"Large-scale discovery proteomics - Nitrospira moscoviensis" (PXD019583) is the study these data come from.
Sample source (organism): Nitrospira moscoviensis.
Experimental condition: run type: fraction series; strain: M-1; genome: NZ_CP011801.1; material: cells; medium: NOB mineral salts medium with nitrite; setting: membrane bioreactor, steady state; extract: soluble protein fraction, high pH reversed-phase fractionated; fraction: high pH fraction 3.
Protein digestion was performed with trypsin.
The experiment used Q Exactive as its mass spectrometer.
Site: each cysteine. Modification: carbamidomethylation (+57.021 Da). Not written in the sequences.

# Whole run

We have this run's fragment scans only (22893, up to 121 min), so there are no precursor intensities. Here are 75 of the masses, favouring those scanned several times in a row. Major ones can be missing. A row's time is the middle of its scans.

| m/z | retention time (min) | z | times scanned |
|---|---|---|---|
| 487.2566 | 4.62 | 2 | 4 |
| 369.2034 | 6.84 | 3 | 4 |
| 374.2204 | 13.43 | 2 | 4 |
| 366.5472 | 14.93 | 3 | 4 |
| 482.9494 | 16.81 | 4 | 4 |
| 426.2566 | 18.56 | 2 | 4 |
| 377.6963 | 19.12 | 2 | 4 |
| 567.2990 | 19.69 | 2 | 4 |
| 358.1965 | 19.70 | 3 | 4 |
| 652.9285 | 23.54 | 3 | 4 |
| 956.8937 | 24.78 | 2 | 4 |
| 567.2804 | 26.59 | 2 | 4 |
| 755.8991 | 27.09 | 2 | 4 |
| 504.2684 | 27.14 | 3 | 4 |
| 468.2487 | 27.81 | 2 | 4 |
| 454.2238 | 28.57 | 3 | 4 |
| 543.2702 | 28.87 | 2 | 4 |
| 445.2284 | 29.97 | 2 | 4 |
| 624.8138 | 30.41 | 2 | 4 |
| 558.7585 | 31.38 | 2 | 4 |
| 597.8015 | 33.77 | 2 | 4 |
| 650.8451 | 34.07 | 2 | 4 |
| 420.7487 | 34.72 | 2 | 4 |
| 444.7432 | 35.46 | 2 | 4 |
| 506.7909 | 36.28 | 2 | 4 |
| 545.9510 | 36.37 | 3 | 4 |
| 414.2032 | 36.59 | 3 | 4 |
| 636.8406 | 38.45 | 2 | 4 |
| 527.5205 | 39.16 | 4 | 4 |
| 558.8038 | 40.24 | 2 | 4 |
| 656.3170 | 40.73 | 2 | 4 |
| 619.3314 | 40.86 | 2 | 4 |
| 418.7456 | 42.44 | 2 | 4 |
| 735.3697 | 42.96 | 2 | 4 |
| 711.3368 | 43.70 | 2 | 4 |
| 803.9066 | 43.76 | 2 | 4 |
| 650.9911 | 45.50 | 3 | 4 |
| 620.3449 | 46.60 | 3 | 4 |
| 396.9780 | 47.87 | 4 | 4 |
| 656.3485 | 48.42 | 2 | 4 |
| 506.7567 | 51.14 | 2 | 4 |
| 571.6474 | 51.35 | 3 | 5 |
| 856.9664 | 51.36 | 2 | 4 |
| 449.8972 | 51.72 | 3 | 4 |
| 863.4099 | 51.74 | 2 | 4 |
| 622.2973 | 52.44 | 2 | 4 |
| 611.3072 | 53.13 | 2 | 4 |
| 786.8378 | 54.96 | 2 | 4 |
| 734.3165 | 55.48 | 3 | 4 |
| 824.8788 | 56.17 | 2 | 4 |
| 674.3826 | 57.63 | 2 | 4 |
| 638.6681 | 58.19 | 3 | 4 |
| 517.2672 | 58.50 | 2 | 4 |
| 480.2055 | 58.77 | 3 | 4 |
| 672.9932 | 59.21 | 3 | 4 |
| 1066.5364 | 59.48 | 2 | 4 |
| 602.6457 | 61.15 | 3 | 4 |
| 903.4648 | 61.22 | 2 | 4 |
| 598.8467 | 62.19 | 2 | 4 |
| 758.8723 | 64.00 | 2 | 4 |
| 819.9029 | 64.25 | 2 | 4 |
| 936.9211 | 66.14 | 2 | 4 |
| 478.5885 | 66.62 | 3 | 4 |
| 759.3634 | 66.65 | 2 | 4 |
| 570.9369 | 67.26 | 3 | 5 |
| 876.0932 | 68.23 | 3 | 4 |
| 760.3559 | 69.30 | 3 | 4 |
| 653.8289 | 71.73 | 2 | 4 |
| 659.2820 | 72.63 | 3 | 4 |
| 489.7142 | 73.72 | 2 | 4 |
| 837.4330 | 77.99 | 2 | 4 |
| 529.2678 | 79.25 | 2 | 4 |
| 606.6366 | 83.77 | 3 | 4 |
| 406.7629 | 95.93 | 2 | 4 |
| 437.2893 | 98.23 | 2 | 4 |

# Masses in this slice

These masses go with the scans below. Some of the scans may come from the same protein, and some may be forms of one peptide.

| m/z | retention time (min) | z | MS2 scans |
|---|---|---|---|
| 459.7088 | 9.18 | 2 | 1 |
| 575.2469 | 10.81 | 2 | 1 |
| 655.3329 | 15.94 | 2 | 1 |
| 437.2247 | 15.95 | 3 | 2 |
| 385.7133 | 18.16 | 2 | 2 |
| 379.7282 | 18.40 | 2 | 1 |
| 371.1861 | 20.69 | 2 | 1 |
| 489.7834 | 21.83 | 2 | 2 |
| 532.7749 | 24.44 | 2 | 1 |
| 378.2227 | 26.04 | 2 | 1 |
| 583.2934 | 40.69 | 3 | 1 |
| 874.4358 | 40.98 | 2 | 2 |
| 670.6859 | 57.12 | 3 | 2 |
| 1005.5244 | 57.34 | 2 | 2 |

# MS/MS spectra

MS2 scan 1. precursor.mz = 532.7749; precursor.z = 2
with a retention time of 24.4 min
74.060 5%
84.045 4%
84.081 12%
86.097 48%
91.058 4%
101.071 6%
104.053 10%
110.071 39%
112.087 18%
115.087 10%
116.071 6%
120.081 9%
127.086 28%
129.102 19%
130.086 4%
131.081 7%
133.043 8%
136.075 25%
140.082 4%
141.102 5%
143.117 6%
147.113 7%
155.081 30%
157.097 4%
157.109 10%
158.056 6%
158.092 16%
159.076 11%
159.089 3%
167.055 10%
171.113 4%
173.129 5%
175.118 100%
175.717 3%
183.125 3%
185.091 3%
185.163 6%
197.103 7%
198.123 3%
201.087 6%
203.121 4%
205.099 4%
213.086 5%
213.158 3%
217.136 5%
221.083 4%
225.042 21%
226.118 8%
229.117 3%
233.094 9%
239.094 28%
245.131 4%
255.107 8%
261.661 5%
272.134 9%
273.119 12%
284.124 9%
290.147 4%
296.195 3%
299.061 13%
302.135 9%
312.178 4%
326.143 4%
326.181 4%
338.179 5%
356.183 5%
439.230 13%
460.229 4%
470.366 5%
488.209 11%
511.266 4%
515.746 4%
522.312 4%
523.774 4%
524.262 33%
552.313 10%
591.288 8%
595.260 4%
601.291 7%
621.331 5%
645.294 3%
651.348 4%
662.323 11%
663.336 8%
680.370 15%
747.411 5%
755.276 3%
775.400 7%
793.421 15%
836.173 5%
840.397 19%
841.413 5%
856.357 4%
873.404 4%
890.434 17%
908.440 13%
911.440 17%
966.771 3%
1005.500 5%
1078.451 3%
Likeliest peptide: RDATFAIDR
Reliability: 99%
Peak assignments: imm(T) (74.060); imm(L/I) (86.097); imm(R-NH3) (112.087); imm(F) (120.081); y1-H2O+ (157.109); y1-NH3+ (158.092); y1+ (175.118); b2-NH3+ (255.107); b2+ (272.134); y2-NH3+ (273.119); y2+ (290.147); b3-NH3+ (326.143); prec-H2O++ (523.774); prec-NH3++ (524.262); b5+ (591.288); y5+ (621.331); b6-NH3+ (645.294); b6+ (662.323); a7+ (747.411); b7+ (775.400); y7+ (793.421); b8-NH3+ (873.404); b8+ (890.434); y8+ (908.440)

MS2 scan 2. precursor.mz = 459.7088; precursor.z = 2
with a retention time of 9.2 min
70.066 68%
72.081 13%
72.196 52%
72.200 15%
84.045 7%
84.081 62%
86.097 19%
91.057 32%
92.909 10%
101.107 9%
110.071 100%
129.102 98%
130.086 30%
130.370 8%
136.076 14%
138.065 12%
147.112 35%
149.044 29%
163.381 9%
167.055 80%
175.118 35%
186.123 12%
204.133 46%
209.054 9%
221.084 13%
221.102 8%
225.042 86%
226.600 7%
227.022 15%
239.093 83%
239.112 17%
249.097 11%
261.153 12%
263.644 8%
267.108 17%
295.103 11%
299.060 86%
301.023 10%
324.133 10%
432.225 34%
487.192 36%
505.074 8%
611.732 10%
Likeliest peptide: HEGYPMGK
Reliability: 99%
Peak assignments: imm(P) (70.066); imm(E-H2O) (84.045); imm(K-NH3) (84.081); imm(K) (101.107); imm(H) (110.071); y1-H2O+ (129.102); y1-NH3+ (130.086); imm(Y) (136.076); y1+ (147.112); y2-H2O+ (186.123); y2+ (204.133); a2+ (239.112); b2-H2O+ (249.097); b2+ (267.108); b3+ (324.133); y4+ (432.225); b4+ (487.192)

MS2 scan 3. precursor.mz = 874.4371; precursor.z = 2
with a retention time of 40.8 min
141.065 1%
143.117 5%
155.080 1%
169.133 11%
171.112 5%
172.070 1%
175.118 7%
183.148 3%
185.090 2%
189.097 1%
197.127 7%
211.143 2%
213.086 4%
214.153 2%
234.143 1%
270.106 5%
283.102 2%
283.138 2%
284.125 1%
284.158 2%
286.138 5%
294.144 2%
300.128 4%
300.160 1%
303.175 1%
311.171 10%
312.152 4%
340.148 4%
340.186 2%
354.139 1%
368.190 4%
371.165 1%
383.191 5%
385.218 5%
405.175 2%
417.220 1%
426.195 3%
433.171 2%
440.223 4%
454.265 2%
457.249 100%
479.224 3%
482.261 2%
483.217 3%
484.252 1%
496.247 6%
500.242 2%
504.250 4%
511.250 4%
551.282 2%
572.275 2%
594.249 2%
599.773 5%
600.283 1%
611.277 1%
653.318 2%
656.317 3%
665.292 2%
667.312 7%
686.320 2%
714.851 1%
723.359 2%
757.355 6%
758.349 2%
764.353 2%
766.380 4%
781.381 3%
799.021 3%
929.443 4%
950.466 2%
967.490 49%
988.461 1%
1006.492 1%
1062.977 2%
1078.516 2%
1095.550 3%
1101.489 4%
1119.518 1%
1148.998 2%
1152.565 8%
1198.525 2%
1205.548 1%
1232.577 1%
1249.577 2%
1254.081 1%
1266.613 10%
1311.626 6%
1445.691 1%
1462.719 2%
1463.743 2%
Likeliest peptide: AVDPVNGQPLANDPGQR
Reliability: 99%
Peak assignments: a2+ (143.117); internal PG (155.080); internal PV-CO (169.133); b2+ (171.112); internal NG (172.070); y1+ (175.118); internal PL-CO (183.148); internal DP-CO (185.090); internal PV (197.127); internal PL (211.143); internal DP (213.086); internal DPG (270.106); internal GQP (283.138); b3+ (286.138); internal NGQ (300.128); y2+ (303.175); internal PVN (311.171); internal VDP (312.152); internal PVNG (368.190); b4+ (383.191); internal DPVN (426.195); y4-NH3+ (440.223); a5+ (454.265); y4+ (457.249); b5+ (482.261); y9++ (484.252); internal PVNGQ (496.247); internal PLAND (511.250); y5+ (572.275); b7+ (653.318); y6+ (686.320); y14-NH3++ (723.359); y7+ (757.355); b8-NH3+ (764.353); b8+ (781.381); y9-NH3+ (950.466); y9+ (967.490); y10-NH3+ (1078.516); y10+ (1095.550); y11+ (1152.565); y12-NH3+ (1249.577); y12+ (1266.613); b15+ (1445.691); y14+ (1462.719)

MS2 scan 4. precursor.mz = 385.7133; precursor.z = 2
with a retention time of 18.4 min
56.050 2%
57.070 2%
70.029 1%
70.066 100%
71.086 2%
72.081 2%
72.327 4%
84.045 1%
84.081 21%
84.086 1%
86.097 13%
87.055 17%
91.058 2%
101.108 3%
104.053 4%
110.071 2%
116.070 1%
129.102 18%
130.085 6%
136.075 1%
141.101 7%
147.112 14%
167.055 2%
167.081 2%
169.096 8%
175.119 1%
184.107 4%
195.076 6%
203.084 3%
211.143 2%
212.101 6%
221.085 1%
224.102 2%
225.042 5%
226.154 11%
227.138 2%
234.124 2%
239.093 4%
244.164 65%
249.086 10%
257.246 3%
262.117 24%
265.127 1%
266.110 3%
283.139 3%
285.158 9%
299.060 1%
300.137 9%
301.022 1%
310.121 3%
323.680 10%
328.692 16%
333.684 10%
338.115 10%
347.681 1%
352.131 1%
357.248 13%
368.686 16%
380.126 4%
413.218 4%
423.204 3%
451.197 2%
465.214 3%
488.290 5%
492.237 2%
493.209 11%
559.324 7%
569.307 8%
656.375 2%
Likeliest peptide: NPAMLPK
Reliability: 99%
Peak assignments: imm(P) (70.066); imm(K-NH3) (84.081); imm(L/I) (86.097); a1+ (87.055); imm(K) (101.108); imm(M) (104.053); y1-H2O+ (129.102); y1-NH3+ (130.085); internal PA-CO (141.101); y1+ (147.112); internal PA (169.096); a2+ (184.107); b2-NH3+ (195.076); internal AM (203.084); internal LP (211.143); b2+ (212.101); y2-H2O+ (226.154); y2-NH3+ (227.138); y2+ (244.164); b3-H2O+ (265.127); b3-NH3+ (266.110); b3+ (283.139); internal PAM (300.137); y6++ (328.692); y3+ (357.248); internal PAML (413.218); y4+ (488.290); y5+ (559.324); y6+ (656.375)

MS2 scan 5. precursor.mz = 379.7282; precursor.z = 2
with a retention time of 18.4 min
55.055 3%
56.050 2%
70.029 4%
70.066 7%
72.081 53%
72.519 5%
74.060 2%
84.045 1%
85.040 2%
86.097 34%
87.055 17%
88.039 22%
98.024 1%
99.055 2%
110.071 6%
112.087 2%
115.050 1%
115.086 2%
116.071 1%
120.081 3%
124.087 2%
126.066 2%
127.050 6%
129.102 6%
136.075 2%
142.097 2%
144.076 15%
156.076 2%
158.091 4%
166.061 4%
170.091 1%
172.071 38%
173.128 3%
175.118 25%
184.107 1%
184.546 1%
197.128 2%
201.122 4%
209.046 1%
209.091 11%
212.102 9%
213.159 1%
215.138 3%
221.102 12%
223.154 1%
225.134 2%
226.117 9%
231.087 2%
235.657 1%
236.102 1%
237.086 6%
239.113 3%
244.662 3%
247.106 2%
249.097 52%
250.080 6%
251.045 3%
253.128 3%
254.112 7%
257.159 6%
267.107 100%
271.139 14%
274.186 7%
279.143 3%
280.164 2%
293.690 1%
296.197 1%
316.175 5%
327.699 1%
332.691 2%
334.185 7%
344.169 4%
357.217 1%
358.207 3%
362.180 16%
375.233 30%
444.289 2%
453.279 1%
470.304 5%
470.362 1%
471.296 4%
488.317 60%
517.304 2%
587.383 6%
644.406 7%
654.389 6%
Likeliest peptide: NGVLTVR
Reliability: 99%
Peak assignments: imm(V) (72.081); imm(T) (74.060); imm(L/I) (86.097); a1+ (87.055); imm(R-NH3) (112.087); a2+ (144.076); y1-NH3+ (158.091); b2+ (172.071); internal TV-CO (173.128); y1+ (175.118); internal LT-H2O (197.128); internal TV (201.122); internal VL (213.159); internal LT (215.138); y4-H2O++ (235.657); y4++ (244.662); b3-H2O+ (253.128); b3-NH3+ (254.112); y2-NH3+ (257.159); b3+ (271.139); y2+ (274.186); y3-NH3+ (358.207); y3+ (375.233); y4-H2O+ (470.304); y4+ (488.317); y5+ (587.383); y6+ (644.406)

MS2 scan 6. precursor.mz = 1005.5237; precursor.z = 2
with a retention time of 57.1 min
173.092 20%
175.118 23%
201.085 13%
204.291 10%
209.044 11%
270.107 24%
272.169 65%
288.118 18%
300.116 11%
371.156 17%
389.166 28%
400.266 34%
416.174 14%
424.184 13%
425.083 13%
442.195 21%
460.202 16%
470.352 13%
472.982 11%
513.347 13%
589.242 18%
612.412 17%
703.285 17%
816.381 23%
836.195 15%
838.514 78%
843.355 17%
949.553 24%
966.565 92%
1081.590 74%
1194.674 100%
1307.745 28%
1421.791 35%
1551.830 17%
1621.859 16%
Likeliest peptide: ATDTAENIIDQPEVLKPR
Reliability: 99%
Peak assignments: b2+ (173.092); y1+ (175.118); internal AE (201.085); b3-H2O+ (270.107); y2+ (272.169); b3+ (288.118); b4-H2O+ (371.156); b4+ (389.166); y3+ (400.266); internal TAEN (416.174); b5-H2O+ (442.195); b5+ (460.202); y4+ (513.347); b6+ (589.242); y5+ (612.412); b7+ (703.285); b8+ (816.381); y7+ (838.514); y8-NH3+ (949.553); y8+ (966.565); y9+ (1081.590); y10+ (1194.674); y11+ (1307.745); y12+ (1421.791); y14+ (1621.859)

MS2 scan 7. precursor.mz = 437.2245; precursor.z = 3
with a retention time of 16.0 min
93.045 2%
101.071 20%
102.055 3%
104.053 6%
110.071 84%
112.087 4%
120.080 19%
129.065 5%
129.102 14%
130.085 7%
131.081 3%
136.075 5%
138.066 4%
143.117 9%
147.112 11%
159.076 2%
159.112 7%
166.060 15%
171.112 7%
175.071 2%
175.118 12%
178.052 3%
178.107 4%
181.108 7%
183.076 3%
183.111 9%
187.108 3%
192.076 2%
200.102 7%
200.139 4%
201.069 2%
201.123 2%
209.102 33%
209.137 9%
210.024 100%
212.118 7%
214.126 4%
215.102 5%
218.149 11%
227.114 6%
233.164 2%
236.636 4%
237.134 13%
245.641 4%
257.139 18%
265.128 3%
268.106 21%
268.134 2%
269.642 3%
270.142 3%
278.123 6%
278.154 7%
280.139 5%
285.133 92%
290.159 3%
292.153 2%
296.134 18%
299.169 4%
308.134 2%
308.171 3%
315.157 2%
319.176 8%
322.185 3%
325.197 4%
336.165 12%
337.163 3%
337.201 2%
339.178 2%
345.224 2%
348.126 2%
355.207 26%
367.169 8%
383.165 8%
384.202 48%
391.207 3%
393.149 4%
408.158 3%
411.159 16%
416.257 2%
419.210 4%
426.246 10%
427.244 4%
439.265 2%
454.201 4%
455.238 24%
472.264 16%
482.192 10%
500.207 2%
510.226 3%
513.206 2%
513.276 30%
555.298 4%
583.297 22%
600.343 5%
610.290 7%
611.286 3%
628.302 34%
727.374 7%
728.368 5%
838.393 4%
Likeliest peptide: FHVAQVDSAHAK
Reliability: 99%
Peak assignments: imm(Q) (101.071); imm(H) (110.071); imm(F) (120.080); y1-H2O+ (129.102); y1-NH3+ (130.085); internal SA-CO (131.081); internal VA-CO (143.117); y1+ (147.112); internal SA (159.076); internal VA (171.112); y3++ (178.107); internal AH-CO (181.108); internal VD-CO (187.108); internal AQ (200.102); y2-H2O+ (200.139); y2-NH3+ (201.123); internal AH (209.102); internal VD (215.102); y2+ (218.149); internal HV (237.134); y5++ (257.139); internal SAH-H2O (278.123); internal AHA (280.139); b2+ (285.133); b5++ (292.153); internal SAH (296.134); internal VAQ (299.169); internal HVA (308.171); y3+ (355.207); internal SAHA (367.169); b3+ (384.202); internal DSAH (411.159); y8-H2O++ (419.210); y4+ (426.246); a4+ (427.244); b4+ (455.238); y5+ (513.276); a5+ (555.298); b5+ (583.297); y6-H2O+ (610.290); y6+ (628.302); y7+ (727.374)

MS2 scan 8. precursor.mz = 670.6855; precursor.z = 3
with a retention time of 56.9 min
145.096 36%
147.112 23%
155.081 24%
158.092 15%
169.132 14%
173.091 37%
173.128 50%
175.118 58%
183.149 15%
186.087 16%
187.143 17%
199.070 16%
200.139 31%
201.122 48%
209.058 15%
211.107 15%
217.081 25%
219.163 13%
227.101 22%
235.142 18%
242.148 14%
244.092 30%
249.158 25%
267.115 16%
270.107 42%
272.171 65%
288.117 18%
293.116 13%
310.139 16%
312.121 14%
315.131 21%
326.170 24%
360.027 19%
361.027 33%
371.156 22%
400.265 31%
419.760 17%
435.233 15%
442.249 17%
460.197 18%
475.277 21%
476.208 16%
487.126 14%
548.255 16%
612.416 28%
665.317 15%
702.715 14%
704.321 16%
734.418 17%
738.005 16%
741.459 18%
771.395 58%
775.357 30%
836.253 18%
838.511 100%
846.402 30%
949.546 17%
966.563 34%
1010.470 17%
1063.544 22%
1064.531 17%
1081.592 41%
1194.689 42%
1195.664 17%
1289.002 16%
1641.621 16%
Same neutral mass as scan 6, at another charge and at about the same time. The peaks in common include that scan's y1+, y2+, y3+, y5+, y7+, y8+, y9+ and y10+.
Likeliest peptide: ATDTAENIIDQPEVLKPR
Reliability: 99%
Peak assignments: a2+ (145.096); b2-H2O+ (155.081); y1-NH3+ (158.092); b2+ (173.091); y1+ (175.118); internal TD-H2O (199.070); internal TD (217.081); internal PE (227.101); internal EN (244.092); b3-H2O+ (270.107); y2+ (272.171); b3+ (288.117); internal PEV (326.170); b4-H2O+ (371.156); y3+ (400.265); y7++ (419.760); b5+ (460.197); y8-NH3++ (475.277); y5+ (612.416); y6+ (741.459); y7+ (838.511); y8-NH3+ (949.546); y8+ (966.563); y9+ (1081.592); y10+ (1194.689)

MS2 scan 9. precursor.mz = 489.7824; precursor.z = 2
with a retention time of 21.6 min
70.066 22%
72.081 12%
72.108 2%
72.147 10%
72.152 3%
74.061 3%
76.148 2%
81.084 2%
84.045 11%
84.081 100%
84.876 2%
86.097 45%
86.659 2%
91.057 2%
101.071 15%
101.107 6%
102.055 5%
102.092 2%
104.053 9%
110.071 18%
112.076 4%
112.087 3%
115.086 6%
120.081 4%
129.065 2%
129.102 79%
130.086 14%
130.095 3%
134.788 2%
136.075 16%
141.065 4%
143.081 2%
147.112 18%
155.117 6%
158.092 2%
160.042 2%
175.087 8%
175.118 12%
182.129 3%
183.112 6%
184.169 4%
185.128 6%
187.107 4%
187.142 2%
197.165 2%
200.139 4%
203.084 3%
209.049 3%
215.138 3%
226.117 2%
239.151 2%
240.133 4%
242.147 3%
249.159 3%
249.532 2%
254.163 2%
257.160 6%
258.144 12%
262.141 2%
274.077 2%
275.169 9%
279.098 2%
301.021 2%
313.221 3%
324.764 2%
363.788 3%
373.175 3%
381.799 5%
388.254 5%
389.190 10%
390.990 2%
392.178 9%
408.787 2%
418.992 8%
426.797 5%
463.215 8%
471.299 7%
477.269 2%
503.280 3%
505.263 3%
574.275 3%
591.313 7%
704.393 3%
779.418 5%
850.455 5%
Likeliest peptide: KALYDIQK
Reliability: 99%
Peak assignments: imm(Q-NH3) (84.045); imm(K-NH3) (84.081); imm(L/I) (86.097); imm(Q) (101.071); a1+ (101.107); y1-H2O+ (129.102); y1-NH3+ (130.086); imm(Y) (136.075); y1+ (147.112); b2-H2O+ (182.129); b2-NH3+ (183.112); b2+ (200.139); y2-H2O+ (257.160); y2-NH3+ (258.144); y2+ (275.169); b3+ (313.221); y3+ (388.254); internal LYD (392.178); internal ALYD (463.215); y4+ (503.280); internal LYDI (505.263); b5-NH3+ (574.275); b5+ (591.313); b6+ (704.393); y6+ (779.418); y7+ (850.455)

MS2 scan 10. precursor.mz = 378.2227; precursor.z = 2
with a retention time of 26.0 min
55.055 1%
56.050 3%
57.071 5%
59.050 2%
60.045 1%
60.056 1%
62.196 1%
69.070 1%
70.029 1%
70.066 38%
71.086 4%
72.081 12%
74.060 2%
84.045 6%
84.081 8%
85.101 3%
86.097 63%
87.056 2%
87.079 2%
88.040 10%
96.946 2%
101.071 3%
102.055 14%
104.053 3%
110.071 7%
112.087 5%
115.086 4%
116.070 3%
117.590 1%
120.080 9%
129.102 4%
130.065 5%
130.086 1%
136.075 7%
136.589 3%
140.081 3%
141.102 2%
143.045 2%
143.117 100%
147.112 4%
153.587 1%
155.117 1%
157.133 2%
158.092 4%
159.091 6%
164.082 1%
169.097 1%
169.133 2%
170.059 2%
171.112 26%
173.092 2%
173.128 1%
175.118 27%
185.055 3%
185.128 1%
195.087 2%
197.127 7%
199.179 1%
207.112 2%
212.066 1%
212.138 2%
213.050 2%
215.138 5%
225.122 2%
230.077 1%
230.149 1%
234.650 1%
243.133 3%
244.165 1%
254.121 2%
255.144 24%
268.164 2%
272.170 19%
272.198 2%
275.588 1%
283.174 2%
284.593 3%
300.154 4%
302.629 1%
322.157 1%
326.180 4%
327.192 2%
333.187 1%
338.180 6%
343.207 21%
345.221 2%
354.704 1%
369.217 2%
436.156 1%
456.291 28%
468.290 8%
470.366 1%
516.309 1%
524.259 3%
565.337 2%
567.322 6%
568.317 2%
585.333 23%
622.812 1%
Likeliest peptide: GLELAPR
Reliability: 98%
Peak assignments: imm(P) (70.066); imm(E-H2O) (84.045); imm(L/I) (86.097); imm(E) (102.055); imm(R-NH3) (112.087); internal AP-CO (141.102); a2+ (143.117); internal LA-CO (157.133); y1-NH3+ (158.092); internal AP (169.097); b2+ (171.112); y1+ (175.118); internal LA (185.128); internal LE-CO (215.138); internal LE-H2O (225.122); internal LE (243.133); y2-NH3+ (255.144); y2+ (272.170); b3+ (300.154); y3-NH3+ (326.180); y3+ (343.207); prec-H2O++ (369.217); y4+ (456.291); y5-H2O+ (567.322); y5+ (585.333)

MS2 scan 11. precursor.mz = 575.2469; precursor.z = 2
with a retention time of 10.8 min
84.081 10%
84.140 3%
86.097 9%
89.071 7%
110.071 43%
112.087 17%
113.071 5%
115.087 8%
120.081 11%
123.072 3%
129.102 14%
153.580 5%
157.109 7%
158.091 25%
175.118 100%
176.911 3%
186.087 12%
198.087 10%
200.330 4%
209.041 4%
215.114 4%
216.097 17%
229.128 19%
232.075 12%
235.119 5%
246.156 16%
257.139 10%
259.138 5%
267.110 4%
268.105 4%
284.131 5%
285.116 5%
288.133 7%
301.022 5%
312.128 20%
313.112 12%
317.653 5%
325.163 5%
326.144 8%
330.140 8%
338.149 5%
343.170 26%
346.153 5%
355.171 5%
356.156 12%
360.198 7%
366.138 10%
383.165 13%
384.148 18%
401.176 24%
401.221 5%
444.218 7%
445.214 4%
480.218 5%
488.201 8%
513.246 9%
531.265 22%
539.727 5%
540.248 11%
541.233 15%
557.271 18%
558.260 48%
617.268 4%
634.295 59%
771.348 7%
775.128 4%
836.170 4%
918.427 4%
Likeliest peptide: ACFHPTCTR
Reliability: 99%
Peak assignments: imm(H) (110.071); imm(R-NH3) (112.087); imm(F) (120.081); y1-H2O+ (157.109); y1-NH3+ (158.091); y1+ (175.118); b2+ (232.075); y2-NH3+ (259.138); y5++ (317.653); b8++ (488.201); y8++ (539.727); y5-NH3+ (617.268); y5+ (634.295); y6+ (771.348); y7+ (918.427)

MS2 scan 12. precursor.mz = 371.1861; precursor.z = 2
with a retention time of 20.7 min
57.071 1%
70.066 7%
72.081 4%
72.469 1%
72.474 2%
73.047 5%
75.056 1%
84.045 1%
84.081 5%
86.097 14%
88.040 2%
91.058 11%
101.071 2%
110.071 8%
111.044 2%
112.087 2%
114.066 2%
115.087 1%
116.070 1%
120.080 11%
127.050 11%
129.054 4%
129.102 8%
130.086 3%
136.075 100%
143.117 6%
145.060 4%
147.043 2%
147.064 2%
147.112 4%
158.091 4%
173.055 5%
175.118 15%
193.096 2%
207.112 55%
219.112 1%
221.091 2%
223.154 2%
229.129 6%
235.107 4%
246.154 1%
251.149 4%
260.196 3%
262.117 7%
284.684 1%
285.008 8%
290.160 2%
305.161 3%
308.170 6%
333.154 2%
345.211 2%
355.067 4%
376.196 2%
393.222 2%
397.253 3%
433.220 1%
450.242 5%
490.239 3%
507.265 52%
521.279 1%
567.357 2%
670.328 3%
Likeliest peptide: AYGGFAR
Reliability: 99%
Peak assignments: imm(R-NH3) (112.087); imm(F) (120.080); imm(Y) (136.075); y1-NH3+ (158.091); y1+ (175.118); internal YG-CO (193.096); a2+ (207.112); internal FA (219.112); internal YG (221.091); y2-NH3+ (229.129); b2+ (235.107); y2+ (246.154); internal GGF (262.117); internal GGFA (333.154); y3-NH3+ (376.196); y3+ (393.222); y4-NH3+ (433.220); y4+ (450.242); y5-NH3+ (490.239); y5+ (507.265); y6+ (670.328)

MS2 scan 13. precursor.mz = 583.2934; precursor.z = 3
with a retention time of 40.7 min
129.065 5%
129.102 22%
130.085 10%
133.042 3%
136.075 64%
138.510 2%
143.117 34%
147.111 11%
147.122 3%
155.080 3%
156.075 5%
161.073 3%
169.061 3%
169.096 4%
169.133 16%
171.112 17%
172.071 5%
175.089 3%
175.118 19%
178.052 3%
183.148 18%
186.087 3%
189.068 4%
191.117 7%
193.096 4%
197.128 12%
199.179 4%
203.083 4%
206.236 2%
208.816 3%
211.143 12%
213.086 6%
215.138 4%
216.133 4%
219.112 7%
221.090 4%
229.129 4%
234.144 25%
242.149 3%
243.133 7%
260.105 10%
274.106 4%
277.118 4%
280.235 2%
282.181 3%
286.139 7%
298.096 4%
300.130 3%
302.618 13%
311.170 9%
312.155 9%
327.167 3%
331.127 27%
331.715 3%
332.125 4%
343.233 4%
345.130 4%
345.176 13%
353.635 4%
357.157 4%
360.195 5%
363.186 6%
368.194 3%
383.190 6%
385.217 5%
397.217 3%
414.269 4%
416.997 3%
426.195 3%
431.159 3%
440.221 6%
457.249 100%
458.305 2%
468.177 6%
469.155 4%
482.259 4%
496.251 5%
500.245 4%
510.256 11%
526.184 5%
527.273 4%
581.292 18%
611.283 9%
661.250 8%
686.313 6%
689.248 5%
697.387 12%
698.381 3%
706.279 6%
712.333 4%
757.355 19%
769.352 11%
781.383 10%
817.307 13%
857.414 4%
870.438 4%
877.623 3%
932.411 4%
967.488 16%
The same neutral mass as scan 3, in a different charge state and at about the same time. Shared peaks include scan 3's b4+, b5+, b8+, y1+, y4+, y6+, y7+ and y9+.
Likeliest peptide: AVDPVNGQPLANDPGQR
Reliability: 99%
Peak assignments: a2+ (143.117); b2+ (171.112); y1+ (175.118); y4++ (229.129); internal PLA (282.181); b3+ (286.139); internal NGQ (300.130); internal PVN (311.170); internal VDP (312.155); y3+ (360.195); internal PVNG (368.194); b4+ (383.190); internal DPVN (426.195); y4-NH3+ (440.221); y4+ (457.249); b5+ (482.259); internal PVNGQ (496.251); y6+ (686.313); y7+ (757.355); b8+ (781.383); y8+ (870.438); y9+ (967.488)
Probable second peptide in the scan: GGGCHGYQYGMAFESK, 3+, precursor 583.57. Ions: y1+ (147.111); b3+ (172.071); y2+ (234.144); y3+ (363.186); b5+ (469.155); y4+ (510.256); b6+ (526.184); y5+ (581.292); y6+ (712.333); y7+ (769.352); y8+ (932.411)

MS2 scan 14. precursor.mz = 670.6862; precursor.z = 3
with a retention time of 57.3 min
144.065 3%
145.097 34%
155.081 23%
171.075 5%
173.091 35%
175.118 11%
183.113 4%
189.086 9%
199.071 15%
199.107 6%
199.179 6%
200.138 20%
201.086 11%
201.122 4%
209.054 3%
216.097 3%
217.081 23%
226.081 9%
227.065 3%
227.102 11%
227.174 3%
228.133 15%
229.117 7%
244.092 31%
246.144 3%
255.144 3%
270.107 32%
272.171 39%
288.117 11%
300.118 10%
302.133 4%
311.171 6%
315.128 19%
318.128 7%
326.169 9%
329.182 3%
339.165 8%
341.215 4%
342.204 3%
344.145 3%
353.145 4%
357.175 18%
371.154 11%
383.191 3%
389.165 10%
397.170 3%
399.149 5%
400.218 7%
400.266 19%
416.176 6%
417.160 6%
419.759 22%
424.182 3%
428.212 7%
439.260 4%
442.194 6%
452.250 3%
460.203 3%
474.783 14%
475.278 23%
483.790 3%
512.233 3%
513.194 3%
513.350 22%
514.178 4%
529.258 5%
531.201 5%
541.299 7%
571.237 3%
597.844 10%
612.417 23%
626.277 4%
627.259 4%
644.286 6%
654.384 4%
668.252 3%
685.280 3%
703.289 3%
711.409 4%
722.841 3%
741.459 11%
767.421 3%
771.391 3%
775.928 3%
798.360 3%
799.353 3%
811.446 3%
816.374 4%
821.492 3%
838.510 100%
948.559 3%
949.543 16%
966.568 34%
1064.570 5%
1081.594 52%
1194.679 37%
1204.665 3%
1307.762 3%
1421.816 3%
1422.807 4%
The same precursor as scan 8 and at about the same time. Shared peaks include scan 8's y3+, y5+, y6+, y7+, y7++, y8+, y9+ and y10+.
Likeliest peptide: ATDTAENIIDQPEVLKPR
Reliability: 99%
Peak assignments: a2+ (145.097); b2-H2O+ (155.081); b2+ (173.091); y1+ (175.118); internal TD-CO (189.086); internal TD-H2O (199.071); internal PE-CO (199.107); internal II-CO (199.179); internal NI-CO (200.138); internal AE (201.086); internal ID-CO (201.122); internal EN-CO (216.097); internal TD (217.081); internal EN-H2O (226.081); internal PE (227.102); internal II (227.174); internal NI (228.133); internal ID (229.117); internal EN (244.092); y2-NH3+ (255.144); b3-H2O+ (270.107); y2+ (272.171); b3+ (288.117); internal TDT-H2O (300.118); internal TAE (302.133); internal AEN (315.128); internal TDT (318.128); internal PEV (326.169); internal ENI-H2O (339.165); internal NII (341.215); internal IID (342.204); internal ENI (357.175); b4-H2O+ (371.154); b4+ (389.165); y3+ (400.266); internal TAEN (416.176); internal DTAE (417.160); y7++ (419.759); internal AENI (428.212); b5-H2O+ (442.194); b5+ (460.203); y8-H2O++ (474.783); y8-NH3++ (475.278); y8++ (483.790); y4+ (513.350); y9++ (541.299); b6-H2O+ (571.237); y10++ (597.844); y5+ (612.417); y11++ (654.384); b7-H2O+ (685.280); b7+ (703.289); y12++ (711.409); y6+ (741.459); y13-NH3++ (767.421); y13++ (775.928); b8-H2O+ (798.360); y14++ (811.446); b8+ (816.374); y7-NH3+ (821.492); y7+ (838.510); y8-H2O+ (948.559); y8-NH3+ (949.543); y8+ (966.568); y9-NH3+ (1064.570); y9+ (1081.594); y10+ (1194.679); y11+ (1307.762); y12+ (1421.816)

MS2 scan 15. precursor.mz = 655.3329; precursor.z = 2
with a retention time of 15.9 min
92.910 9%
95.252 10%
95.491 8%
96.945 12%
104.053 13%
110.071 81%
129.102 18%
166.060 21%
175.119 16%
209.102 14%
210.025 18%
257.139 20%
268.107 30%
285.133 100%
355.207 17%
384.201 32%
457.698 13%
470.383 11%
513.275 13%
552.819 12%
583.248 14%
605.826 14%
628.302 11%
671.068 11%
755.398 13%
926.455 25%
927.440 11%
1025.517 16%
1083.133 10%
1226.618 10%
Same neutral mass as scan 7, at another charge and at about the same time. The peaks in common include scan 7's b2+, b3+, y3+, y5+ and y6+.
Likeliest peptide: FHVAQVDSAHAK
Reliability: 90%
Peak assignments: imm(H) (110.071); y1-H2O+ (129.102); internal AH (209.102); a2+ (257.139); b2+ (285.133); y3+ (355.207); b3+ (384.201); y5+ (513.275); y6+ (628.302)

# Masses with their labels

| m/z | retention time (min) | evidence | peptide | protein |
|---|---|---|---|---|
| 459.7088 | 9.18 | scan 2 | HEGYPMGK | Uncharacterized protein (A0A0K2GHH2) |
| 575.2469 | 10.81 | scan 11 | ACFHPTCTR | lipopolysaccharide heptosyltransferase II (A0A0K2GG35) |
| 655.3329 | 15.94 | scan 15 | FHVAQVDSAHAK | FlgO domain-containing protein (A0A0K2G9I6) |
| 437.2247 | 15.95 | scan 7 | FHVAQVDSAHAK | FlgO domain-containing protein (A0A0K2G9I6) |
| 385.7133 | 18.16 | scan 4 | NPAMLPK | Uncharacterized protein (A0A0K2GHH2) |
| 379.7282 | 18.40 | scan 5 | NGVLTVR | Heat shock protein, Hsp20 family (A0A0K2GCK4) |
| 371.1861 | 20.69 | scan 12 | AYGGFAR | Heat shock protein, Hsp20 family (A0A0K2GCK4) |
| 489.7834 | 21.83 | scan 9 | KALYDIQK | Ferredoxin (A0A0K2G870) |
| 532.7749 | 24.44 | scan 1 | RDATFAIDR | FlgO domain-containing protein (A0A0K2G9I6) |
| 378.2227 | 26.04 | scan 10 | GLELAPR | FlgO domain-containing protein (A0A0K2G9I6) |
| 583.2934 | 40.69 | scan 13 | AVDPVNGQPLANDPGQR | Uncharacterized protein (A0A0K2GHH2) |
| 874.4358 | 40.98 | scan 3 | AVDPVNGQPLANDPGQR | Uncharacterized protein (A0A0K2GHH2) |
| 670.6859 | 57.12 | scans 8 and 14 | ATDTAENIIDQPEVLKPR | Ferredoxin (A0A0K2G870) |
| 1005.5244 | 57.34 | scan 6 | ATDTAENIIDQPEVLKPR | Ferredoxin (A0A0K2G870) |

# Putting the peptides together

- Scans 1, 7, 10 and 15: 3 peptides of FlgO domain-containing protein (NITMOv2_1088, A0A0K2G9I6). These scans cover residues 101-112, 263-269 and 300-308 of its 322 residues.
- Scans 2, 3, 4 and 13: 3 peptides of Uncharacterized protein (NITMOv2_3924, A0A0K2GHH2). These scans cover residues 24-55 of its 120 residues.
- Scans 5 and 12: 2 peptides of Heat shock protein, Hsp20 family (NITMOv2_2172, A0A0K2GCK4). These scans cover residues 105-111 and 130-136 of its 153 residues.
- Scans 6, 8, 9 and 14: 2 peptides of Ferredoxin (NITMOv2_0694, A0A0K2G870). These scans cover residues 2-19 and 101-108 of its 237 residues.